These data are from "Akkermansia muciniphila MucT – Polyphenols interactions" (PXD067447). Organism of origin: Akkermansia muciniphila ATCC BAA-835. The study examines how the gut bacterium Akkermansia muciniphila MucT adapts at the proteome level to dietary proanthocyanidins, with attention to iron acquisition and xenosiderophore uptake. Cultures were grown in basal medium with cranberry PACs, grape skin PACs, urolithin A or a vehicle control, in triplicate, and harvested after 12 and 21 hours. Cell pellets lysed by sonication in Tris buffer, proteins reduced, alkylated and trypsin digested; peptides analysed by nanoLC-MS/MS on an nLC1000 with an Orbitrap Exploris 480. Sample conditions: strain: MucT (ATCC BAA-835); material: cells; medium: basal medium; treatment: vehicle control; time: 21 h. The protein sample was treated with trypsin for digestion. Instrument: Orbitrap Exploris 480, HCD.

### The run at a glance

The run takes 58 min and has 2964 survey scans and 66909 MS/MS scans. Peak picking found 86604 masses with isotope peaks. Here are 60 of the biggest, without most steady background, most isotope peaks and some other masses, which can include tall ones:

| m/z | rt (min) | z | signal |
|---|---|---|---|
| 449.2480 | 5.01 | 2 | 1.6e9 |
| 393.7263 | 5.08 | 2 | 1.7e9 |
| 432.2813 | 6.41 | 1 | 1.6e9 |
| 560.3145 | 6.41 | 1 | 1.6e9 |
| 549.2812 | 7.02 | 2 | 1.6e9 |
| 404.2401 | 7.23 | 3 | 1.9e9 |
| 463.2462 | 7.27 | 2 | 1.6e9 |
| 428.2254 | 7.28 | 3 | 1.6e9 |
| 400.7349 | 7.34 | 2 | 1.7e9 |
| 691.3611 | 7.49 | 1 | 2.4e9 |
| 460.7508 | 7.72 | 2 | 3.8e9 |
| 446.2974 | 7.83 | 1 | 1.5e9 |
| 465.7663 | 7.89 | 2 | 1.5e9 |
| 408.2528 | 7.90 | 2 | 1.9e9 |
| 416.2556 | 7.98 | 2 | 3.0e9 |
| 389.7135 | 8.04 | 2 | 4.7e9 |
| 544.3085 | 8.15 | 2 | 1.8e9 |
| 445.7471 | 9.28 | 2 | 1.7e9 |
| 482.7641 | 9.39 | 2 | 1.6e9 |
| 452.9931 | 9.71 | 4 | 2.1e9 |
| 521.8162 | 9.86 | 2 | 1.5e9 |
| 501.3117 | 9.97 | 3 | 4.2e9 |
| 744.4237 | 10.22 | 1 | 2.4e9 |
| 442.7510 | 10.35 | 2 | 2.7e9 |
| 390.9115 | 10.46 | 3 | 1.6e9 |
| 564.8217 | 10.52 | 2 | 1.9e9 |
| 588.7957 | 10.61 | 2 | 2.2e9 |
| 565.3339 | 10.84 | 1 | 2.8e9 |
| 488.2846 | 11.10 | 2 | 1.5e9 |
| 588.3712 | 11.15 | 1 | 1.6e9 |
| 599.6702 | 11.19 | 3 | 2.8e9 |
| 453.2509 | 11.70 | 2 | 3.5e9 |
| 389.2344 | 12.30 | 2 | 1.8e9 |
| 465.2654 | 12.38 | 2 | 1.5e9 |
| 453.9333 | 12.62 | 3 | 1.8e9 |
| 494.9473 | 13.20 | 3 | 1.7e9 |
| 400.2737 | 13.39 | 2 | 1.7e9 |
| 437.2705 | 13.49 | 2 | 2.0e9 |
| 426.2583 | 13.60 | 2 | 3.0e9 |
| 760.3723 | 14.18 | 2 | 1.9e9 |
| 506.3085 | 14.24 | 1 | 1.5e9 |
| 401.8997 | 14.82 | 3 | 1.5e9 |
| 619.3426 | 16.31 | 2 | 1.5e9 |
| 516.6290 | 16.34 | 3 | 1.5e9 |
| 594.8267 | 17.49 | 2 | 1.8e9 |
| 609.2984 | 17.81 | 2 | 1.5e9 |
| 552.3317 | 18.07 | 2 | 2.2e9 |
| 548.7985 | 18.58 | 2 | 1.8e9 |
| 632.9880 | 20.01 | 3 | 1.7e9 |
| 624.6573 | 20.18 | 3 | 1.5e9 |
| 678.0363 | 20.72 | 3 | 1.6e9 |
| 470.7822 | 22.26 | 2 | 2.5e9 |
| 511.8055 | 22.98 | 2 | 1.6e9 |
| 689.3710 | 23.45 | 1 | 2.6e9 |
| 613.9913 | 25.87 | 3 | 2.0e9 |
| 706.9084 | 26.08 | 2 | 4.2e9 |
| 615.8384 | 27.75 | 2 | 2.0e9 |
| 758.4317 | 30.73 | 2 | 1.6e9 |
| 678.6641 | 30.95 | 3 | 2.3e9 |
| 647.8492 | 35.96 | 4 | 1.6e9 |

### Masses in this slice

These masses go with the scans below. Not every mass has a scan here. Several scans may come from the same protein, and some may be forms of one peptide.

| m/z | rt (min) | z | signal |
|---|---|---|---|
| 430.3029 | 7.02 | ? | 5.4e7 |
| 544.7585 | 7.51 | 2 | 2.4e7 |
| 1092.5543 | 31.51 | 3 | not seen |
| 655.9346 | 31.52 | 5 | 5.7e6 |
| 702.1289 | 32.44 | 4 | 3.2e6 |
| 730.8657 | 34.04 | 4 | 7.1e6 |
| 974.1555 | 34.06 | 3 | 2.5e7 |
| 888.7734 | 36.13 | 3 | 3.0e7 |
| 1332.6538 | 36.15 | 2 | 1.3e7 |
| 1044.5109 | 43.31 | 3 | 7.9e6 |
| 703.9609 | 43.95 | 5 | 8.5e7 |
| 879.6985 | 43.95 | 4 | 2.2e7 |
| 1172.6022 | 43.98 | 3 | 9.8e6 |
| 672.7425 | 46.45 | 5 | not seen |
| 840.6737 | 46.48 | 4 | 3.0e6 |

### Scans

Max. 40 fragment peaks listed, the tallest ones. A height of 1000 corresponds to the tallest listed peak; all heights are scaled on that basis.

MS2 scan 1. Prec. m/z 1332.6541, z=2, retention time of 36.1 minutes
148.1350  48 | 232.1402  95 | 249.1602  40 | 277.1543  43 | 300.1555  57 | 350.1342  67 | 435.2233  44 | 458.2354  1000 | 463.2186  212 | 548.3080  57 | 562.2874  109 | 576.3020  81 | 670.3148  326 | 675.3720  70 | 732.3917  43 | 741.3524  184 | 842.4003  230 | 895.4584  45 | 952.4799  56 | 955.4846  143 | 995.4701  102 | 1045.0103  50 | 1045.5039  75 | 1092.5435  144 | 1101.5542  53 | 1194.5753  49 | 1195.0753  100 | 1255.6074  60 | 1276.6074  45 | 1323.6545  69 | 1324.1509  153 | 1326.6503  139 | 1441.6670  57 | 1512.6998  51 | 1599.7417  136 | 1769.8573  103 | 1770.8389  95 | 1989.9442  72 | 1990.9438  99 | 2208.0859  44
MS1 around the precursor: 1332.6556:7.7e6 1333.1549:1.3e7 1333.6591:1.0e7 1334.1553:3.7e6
Sequences that fit:
1) IYGELVGYGISADAYHLTAPDPEGR | 99%
From: 3-oxoacyl-[acyl-carrier-protein] synthase 2 (Amuc_1327, B2UKM8)
Fragment ions: 232.1402 y2; 249.1602 a2; 277.1543 b2; 300.1555 internal-GEL; 350.1342 internal-YGE; 435.2233 a4; 458.2354 y4; 463.2186 b4; 548.3080 a5; 576.3020 b5; 670.3148 y6; 675.3720 b6; 732.3917 b7; 741.3524 y7; 842.4003 y8; 895.4584 b8; 952.4799 b9; 955.4846 y9; 995.4701 y19(2+); 1045.0103 y20(2+); 1045.5039 y20(2+)+i; 1092.5435 y10; 1101.5542 y21(2+); 1194.5753 y23(2+); 1195.0753 y23(2+)+i; 1255.6074 y11; 1323.6545 precursor-18(2+); 1324.1509 precursor-18(2+)+i; 1326.6503 y12; 1441.6670 y13; 1512.6998 y14; 1599.7417 y15; 1769.8573 y17; 1989.9442 y19; 1990.9438 y19+i

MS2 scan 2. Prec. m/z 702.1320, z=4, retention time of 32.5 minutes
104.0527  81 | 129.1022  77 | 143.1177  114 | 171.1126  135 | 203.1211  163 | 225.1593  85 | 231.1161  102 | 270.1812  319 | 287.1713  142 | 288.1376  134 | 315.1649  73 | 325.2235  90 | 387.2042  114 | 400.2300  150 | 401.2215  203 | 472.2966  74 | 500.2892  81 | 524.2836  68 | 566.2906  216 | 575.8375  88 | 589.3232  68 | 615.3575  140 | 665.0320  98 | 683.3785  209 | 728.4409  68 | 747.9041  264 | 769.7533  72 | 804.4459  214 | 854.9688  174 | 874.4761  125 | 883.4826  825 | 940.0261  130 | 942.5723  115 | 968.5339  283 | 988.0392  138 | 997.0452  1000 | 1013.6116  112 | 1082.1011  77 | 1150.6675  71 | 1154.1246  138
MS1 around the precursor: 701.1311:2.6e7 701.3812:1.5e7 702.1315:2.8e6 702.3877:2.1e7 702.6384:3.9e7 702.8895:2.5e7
Sequences that fit: unassigned

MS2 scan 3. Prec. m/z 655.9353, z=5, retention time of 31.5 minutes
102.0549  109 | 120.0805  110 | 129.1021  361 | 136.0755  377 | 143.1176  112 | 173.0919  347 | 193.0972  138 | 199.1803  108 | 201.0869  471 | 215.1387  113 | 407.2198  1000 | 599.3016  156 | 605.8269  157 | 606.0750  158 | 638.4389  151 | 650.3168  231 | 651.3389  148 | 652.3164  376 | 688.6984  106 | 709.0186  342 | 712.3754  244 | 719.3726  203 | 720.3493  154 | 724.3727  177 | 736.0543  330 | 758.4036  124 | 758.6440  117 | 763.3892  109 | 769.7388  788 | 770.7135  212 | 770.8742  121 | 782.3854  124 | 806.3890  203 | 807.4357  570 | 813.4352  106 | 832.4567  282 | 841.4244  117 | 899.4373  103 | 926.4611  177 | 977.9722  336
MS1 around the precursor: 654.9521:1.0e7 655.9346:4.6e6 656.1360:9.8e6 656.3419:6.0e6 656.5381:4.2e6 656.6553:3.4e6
Sequences that fit:
1) GAKIYGELVGYGISADAYHLTAPDPEGRGAAR | 90%
From: 3-oxoacyl-[acyl-carrier-protein] synthase 2 (Amuc_1327, B2UKM8)
Fragment ions: 102.0549 immonium E; 120.0805 b3-18(2+); 136.0755 immonium Y; 407.2198 y8(2+); 599.3016 y12(2+); 652.3164 y19(3+); 709.0186 y21(3+); 719.3726 b7; 724.3727 y14(2+); 782.3854 y23(3+); 813.4352 y8; 832.4567 b8; 841.4244 y16(2+); 977.9722 y19(2+)

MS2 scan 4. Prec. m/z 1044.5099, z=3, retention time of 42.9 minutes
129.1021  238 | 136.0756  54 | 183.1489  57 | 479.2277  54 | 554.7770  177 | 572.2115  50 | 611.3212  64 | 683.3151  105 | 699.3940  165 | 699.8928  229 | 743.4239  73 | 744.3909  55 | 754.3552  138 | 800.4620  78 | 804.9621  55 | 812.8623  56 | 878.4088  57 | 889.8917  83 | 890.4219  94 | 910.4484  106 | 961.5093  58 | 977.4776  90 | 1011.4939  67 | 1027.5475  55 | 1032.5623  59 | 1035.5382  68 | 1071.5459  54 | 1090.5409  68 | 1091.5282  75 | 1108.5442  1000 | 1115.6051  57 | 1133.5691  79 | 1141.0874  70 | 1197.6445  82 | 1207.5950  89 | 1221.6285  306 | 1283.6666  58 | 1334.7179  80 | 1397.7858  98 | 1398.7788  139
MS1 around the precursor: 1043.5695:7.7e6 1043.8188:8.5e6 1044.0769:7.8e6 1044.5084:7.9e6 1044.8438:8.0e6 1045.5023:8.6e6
Sequences that fit:
1) IMKFGDADVMVCGGAEATILPTGVAGFSNMK at M+1 | 90%
From: 3-oxoacyl-[acyl-carrier-protein] synthase 2 (Amuc_1327, B2UKM8)
Fragment ions: 129.1021 y1-18; 479.2277 y4; 554.7770 y11(2+); 611.3212 y12(2+); 683.3151 y6; 754.3552 y7; 812.8623 b16(2+); 878.4088 b8; 889.8917 b18-18(2+); 910.4484 y9; 977.4776 b9; 1011.4939 y10; 1090.5409 y11-18; 1091.5282 y11-17; 1108.5442 y11; 1207.5950 b11; 1221.6285 y12; 1334.7179 y13

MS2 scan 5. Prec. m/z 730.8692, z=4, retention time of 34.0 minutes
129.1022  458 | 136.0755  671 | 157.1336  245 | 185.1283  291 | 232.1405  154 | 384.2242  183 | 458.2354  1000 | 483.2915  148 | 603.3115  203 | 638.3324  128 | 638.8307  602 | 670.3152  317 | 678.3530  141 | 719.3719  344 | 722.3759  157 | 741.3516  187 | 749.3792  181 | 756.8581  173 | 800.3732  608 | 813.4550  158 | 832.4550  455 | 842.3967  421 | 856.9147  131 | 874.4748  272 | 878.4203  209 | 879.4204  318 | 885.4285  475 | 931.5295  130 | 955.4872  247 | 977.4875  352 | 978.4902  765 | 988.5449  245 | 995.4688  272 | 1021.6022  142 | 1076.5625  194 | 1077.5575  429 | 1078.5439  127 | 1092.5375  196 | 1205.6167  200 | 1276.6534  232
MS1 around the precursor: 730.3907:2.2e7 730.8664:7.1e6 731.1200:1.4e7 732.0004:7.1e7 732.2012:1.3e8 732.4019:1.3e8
Compared with scan 1, the neutral mass is about 256.15 Da heavier. Recurring here: that scan's y2, y4, y6, y7, y8, y9, y10 and y19(2+). Moved by the same mass: that scan's b4 to 719.3719 (b7 here), b5 to 832.4550 (b8 here), b6 to 931.5295 (b9 here), b7 to 988.5449 (b10 here).
Sequences that fit:
1) GAKIYGELVGYGISADAYHLTAPDPEGR | 99%
From: 3-oxoacyl-[acyl-carrier-protein] synthase 2 (Amuc_1327, B2UKM8)
Fragment ions: 136.0755 immonium Y; 232.1405 y2; 458.2354 y4; 670.3152 y6; 719.3719 b7; 741.3516 y7; 756.8581 y14(2+); 800.3732 y15(2+); 832.4550 b8; 842.3967 y8; 856.9147 y16(2+); 885.4285 y17(2+); 931.5295 b9; 955.4872 y9; 988.5449 b10; 995.4688 y19(2+); 1092.5375 y10
Likely co-fragmented peptide: ALAQVVEWMKER (2+), giving 185.1283 b2; 384.2242 b4; 483.2915 b5; 749.3792 y5; 878.4203 y6; 977.4875 y7; 1076.5625 y8

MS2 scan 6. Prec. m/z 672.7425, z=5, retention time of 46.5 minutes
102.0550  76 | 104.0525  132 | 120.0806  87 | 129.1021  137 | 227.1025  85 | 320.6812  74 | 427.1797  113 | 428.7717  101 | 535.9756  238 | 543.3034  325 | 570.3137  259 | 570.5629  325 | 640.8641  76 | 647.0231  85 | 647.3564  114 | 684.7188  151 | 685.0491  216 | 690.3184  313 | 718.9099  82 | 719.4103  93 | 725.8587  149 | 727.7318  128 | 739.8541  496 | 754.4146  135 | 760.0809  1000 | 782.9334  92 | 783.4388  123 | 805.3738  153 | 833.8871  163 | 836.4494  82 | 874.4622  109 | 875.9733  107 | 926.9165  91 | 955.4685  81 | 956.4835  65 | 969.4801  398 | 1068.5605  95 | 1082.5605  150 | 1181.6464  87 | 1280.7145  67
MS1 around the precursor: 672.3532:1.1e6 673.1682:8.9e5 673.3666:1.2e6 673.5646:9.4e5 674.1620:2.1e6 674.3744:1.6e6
Sequences that fit:
1) ASRPYDVDRDGFVMGEGAGVVILETLEHAQK | 90%
From: 3-oxoacyl-[acyl-carrier-protein] synthase 2 (Amuc_1327, B2UKM8)
Fragment ions: 102.0550 immonium E; 104.0525 immonium M; 120.0806 immonium F; 129.1021 y1-18; 640.8641 y11(2+); 690.3184 b6; 718.9099 y13(2+); 719.4103 y13(2+)+i; 739.8541 b13(2+); 754.4146 y14(2+); 782.9334 y15(2+); 783.4388 y15(2+)+i; 805.3738 b14(2+); 833.8871 b15(2+); 875.9733 y17(2+); 926.9165 b17(2+); 955.4685 y8; 1068.5605 y9; 1181.6464 y10; 1280.7145 y11

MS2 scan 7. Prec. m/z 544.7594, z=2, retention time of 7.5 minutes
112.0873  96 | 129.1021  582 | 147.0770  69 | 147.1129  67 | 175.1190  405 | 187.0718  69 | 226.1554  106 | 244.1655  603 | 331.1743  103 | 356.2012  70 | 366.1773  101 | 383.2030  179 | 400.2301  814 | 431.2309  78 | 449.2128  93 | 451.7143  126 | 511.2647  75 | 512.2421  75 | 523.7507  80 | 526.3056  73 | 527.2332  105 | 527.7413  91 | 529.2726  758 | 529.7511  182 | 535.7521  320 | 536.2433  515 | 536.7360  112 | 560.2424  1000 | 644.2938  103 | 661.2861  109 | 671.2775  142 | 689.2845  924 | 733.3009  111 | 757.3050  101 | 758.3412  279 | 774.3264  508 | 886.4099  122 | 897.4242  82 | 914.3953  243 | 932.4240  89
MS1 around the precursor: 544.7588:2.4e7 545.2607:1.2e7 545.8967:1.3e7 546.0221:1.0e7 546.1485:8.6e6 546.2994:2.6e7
Sequences that fit:
1) SSRNDEPQR | 99%
From: 3-oxoacyl-[acyl-carrier-protein] synthase 2 (Amuc_1327, B2UKM8)
Fragment ions: 112.0873 immonium R-17; 147.0770 a2; 175.1190 y1; 331.1743 b3; 383.2030 y3-17; 400.2301 y3; 449.2128 y7-17(2+); 511.2647 y4-18; 512.2421 y4-17; 529.2726 y4; 535.7521 precursor-18(2+); 536.2433 precursor-17(2+); 560.2424 b5; 644.2938 y5; 661.2861 a6; 671.2775 b6-18; 689.2845 b6; 758.3412 y6; 897.4242 y7-17; 914.3953 b8

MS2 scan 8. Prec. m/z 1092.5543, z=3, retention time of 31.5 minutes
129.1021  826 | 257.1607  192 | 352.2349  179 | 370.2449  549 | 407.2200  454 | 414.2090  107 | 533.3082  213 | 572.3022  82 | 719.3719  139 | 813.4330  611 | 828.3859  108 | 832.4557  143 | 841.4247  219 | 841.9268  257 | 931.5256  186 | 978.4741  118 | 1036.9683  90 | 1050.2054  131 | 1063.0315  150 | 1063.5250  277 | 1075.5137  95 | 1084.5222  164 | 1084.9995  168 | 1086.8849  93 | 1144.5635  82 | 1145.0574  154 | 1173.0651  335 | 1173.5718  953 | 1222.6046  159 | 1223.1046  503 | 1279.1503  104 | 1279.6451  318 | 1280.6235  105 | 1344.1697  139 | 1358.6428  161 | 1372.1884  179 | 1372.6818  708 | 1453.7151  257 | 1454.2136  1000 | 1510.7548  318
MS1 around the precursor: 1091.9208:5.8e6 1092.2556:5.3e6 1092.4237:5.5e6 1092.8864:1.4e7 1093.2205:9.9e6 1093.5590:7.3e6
The same neutral mass as scan 3, at another charge and at about the same time. Shared peaks include that scan's b7, b8, y8, y8(2+) and y16(2+).
Sequences that fit:
1) GAKIYGELVGYGISADAYHLTAPDPEGRGAAR | 90%
From: 3-oxoacyl-[acyl-carrier-protein] synthase 2 (Amuc_1327, B2UKM8)
Fragment ions: 257.1607 b3; 352.2349 b4-18; 370.2449 b4; 407.2200 y8(2+); 533.3082 b5; 719.3719 b7; 813.4330 y8; 832.4557 b8; 841.4247 y16(2+); 841.9268 y16(2+)+i; 931.5256 b9; 1063.0315 y21(2+); 1063.5250 y21(2+)+i; 1086.8849 precursor-17(3+); 1144.5635 y22(2+); 1145.0574 y22(2+)+i; 1173.0651 y23(2+); 1222.6046 y24(2+); 1223.1046 b24-18(2+); 1279.1503 y25(2+); 1372.1884 y27(2+); 1453.7151 y28(2+)

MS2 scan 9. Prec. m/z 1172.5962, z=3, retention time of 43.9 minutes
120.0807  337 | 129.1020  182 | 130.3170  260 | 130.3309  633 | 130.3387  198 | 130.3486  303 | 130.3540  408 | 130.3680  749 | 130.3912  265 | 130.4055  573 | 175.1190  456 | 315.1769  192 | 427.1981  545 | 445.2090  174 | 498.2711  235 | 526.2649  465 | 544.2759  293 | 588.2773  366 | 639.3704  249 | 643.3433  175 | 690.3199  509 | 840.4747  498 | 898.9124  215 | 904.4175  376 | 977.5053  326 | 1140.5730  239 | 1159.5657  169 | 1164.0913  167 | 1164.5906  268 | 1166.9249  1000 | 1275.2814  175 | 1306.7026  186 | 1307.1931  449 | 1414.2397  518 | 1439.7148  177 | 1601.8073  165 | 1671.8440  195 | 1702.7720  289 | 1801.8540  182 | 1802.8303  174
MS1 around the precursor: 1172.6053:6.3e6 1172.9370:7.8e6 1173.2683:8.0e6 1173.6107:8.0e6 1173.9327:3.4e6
Sequences that fit:
1) ASRPYDVDRDGFVMGEGAGVVILETLEHAQKR | 60%
From: 3-oxoacyl-[acyl-carrier-protein] synthase 2 (Amuc_1327, B2UKM8), if the peptide is right
Fragment ions: 120.0807 immonium F; 175.1190 y1; 315.1769 b3; 588.2773 b10(2+); 639.3704 y5; 690.3199 b6; 904.4175 b8; 1166.9249 precursor-17(3+)

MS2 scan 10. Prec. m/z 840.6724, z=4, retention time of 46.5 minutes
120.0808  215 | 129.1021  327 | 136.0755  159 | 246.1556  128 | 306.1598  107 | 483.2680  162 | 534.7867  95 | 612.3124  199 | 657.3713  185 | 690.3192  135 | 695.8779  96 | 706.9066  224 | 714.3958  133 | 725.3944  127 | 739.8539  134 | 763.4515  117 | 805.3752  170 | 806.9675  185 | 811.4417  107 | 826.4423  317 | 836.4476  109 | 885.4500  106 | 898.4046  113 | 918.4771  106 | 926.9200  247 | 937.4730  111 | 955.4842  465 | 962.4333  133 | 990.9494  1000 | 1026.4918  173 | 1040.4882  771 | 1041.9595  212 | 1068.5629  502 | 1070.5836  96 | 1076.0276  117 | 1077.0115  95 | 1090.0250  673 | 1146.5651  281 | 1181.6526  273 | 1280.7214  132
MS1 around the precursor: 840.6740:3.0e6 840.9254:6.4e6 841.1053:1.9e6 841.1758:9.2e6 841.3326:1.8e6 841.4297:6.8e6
The same neutral mass as scan 6, in a different charge state and at about the same time. Recurring here: scan 6's b6, b13(2+), b14(2+), b17(2+), y8, y9, y10 and y11.
Sequences that fit:
1) ASRPYDVDRDGFVMGEGAGVVILETLEHAQK | 99%
From: 3-oxoacyl-[acyl-carrier-protein] synthase 2 (Amuc_1327, B2UKM8)
Fragment ions: 120.0808 immonium F; 129.1021 y1-18; 136.0755 immonium Y; 483.2680 y4; 534.7867 y9(2+); 612.3124 y5; 690.3192 b6; 725.3944 y6; 739.8539 b13(2+); 805.3752 b14(2+); 826.4423 y7; 898.4046 b16(2+); 926.9200 b17(2+); 937.4730 y8-18; 955.4842 y8; 962.4333 b18(2+); 990.9494 b19(2+); 1040.4882 b20(2+); 1068.5629 y9; 1090.0250 b21(2+); 1146.5651 b22(2+); 1181.6526 y10; 1280.7214 y11

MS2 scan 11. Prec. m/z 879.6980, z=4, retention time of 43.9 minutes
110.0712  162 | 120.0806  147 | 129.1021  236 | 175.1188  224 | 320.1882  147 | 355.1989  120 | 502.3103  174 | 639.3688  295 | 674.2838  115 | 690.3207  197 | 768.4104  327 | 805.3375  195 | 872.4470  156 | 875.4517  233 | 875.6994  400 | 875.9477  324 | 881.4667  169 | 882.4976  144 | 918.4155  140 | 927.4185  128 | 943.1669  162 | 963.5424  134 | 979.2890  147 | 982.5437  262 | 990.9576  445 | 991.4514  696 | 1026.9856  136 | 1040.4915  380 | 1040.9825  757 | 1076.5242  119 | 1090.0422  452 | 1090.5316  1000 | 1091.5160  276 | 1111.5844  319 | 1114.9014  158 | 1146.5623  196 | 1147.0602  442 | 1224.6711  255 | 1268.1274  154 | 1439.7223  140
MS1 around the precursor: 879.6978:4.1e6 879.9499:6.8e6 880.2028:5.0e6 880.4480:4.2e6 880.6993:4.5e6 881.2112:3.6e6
Compared with scan 10, this peptide measures about 156.10 Da heavier. Shared peaks include scan 10's b6, b20(2+) and b22(2+). Moved by the same mass: that scan's y4 to 639.3688 (y5 here), y5 to 768.4104 (y6 here), y7 to 982.5437 (y8 here), y8 to 1111.5844 (y9 here), y9 to 1224.6711 (y10 here).
Sequences that fit:
1) ASRPYDVDRDGFVMGEGAGVVILETLEHAQKR | 90%
From: 3-oxoacyl-[acyl-carrier-protein] synthase 2 (Amuc_1327, B2UKM8)
Fragment ions: 110.0712 immonium H; 120.0806 immonium F; 175.1188 y1; 320.1882 y5(2+); 502.3103 y4; 639.3688 y5; 690.3207 b6; 768.4104 y6; 982.5437 y8; 1040.4915 b20(2+); 1111.5844 y9; 1146.5623 b22(2+); 1147.0602 b22(2+)+i; 1224.6711 y10

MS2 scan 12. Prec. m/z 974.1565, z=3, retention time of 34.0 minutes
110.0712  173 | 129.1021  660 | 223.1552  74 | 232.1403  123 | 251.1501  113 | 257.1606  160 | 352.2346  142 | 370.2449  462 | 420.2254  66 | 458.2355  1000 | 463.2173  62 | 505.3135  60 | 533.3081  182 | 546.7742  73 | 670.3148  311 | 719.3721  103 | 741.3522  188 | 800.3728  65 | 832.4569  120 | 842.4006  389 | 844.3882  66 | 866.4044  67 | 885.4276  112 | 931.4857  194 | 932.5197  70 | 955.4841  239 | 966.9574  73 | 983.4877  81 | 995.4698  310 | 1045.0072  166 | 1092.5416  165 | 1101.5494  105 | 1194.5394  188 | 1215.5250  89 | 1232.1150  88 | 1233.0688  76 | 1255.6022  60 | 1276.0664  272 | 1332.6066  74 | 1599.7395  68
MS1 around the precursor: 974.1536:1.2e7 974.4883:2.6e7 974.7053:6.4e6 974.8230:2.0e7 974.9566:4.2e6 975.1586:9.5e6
Same neutral mass as scan 5, at another charge and at about the same time. Recurring here: that scan's y6, y7, y8, y9, y10, y15(2+), y17(2+) and y19(2+).
Sequences that fit:
1) GAKIYGELVGYGISADAYHLTAPDPEGR | 99%
From: 3-oxoacyl-[acyl-carrier-protein] synthase 2 (Amuc_1327, B2UKM8)
Fragment ions: 110.0712 immonium H; 223.1552 internal-HL-28; 232.1403 y2; 251.1501 internal-HL; 257.1606 b3; 352.2346 b4-18; 370.2449 b4; 458.2355 y4; 463.2173 internal-IYGE; 505.3135 a5; 533.3081 b5; 546.7742 y10(2+); 670.3148 y6; 719.3721 b7; 741.3522 y7; 800.3728 y15(2+); 832.4569 b8; 842.4006 y8; 885.4276 y17(2+); 955.4841 y9; 966.9574 y18(2+); 983.4877 b19(2+); 995.4698 y19(2+); 1045.0072 y20(2+); 1092.5416 y10; 1101.5494 y21(2+); 1232.1150 b24(2+); 1255.6022 y11; 1599.7395 y15

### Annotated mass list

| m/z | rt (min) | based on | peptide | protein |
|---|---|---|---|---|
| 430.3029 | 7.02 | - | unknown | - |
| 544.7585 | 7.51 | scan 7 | SSRNDEPQR | 3-oxoacyl-[acyl-carrier-protein] synthase 2 (B2UKM8) |
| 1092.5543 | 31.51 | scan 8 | GAKIYGELVGYGISADAYHLTAPDPEGRGAAR | 3-oxoacyl-[acyl-carrier-protein] synthase 2 (B2UKM8) |
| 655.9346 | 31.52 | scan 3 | GAKIYGELVGYGISADAYHLTAPDPEGRGAAR | 3-oxoacyl-[acyl-carrier-protein] synthase 2 (B2UKM8) |
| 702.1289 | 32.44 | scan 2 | unknown | - |
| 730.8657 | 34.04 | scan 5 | GAKIYGELVGYGISADAYHLTAPDPEGR | 3-oxoacyl-[acyl-carrier-protein] synthase 2 (B2UKM8) |
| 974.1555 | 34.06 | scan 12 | GAKIYGELVGYGISADAYHLTAPDPEGR | 3-oxoacyl-[acyl-carrier-protein] synthase 2 (B2UKM8) |
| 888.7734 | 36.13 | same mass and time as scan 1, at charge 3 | IYGELVGYGISADAYHLTAPDPEGR | 3-oxoacyl-[acyl-carrier-protein] synthase 2 (B2UKM8) |
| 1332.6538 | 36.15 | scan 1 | IYGELVGYGISADAYHLTAPDPEGR | 3-oxoacyl-[acyl-carrier-protein] synthase 2 (B2UKM8) |
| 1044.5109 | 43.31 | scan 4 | IMKFGDADVMVCGGAEATILPTGVAGFSNMK at M+1 | 3-oxoacyl-[acyl-carrier-protein] synthase 2 (B2UKM8) |
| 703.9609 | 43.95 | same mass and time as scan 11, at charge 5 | ASRPYDVDRDGFVMGEGAGVVILETLEHAQKR | 3-oxoacyl-[acyl-carrier-protein] synthase 2 (B2UKM8) |
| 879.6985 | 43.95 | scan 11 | ASRPYDVDRDGFVMGEGAGVVILETLEHAQKR | 3-oxoacyl-[acyl-carrier-protein] synthase 2 (B2UKM8) |
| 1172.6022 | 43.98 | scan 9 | ASRPYDVDRDGFVMGEGAGVVILETLEHAQKR (uncertain) | 3-oxoacyl-[acyl-carrier-protein] synthase 2 (B2UKM8), if the peptide is right |
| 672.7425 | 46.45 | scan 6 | ASRPYDVDRDGFVMGEGAGVVILETLEHAQK | 3-oxoacyl-[acyl-carrier-protein] synthase 2 (B2UKM8) |
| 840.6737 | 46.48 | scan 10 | ASRPYDVDRDGFVMGEGAGVVILETLEHAQK | 3-oxoacyl-[acyl-carrier-protein] synthase 2 (B2UKM8) |

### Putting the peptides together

- Scans 1, 3, 4, 5, 6, 7, 8, 10, 11 and 12: 7 peptides of 3-oxoacyl-[acyl-carrier-protein] synthase 2 (Amuc_1327, B2UKM8). These scans cover residues 178-208 and 211-283 of its 415 residues. Scan 9 may belong here too.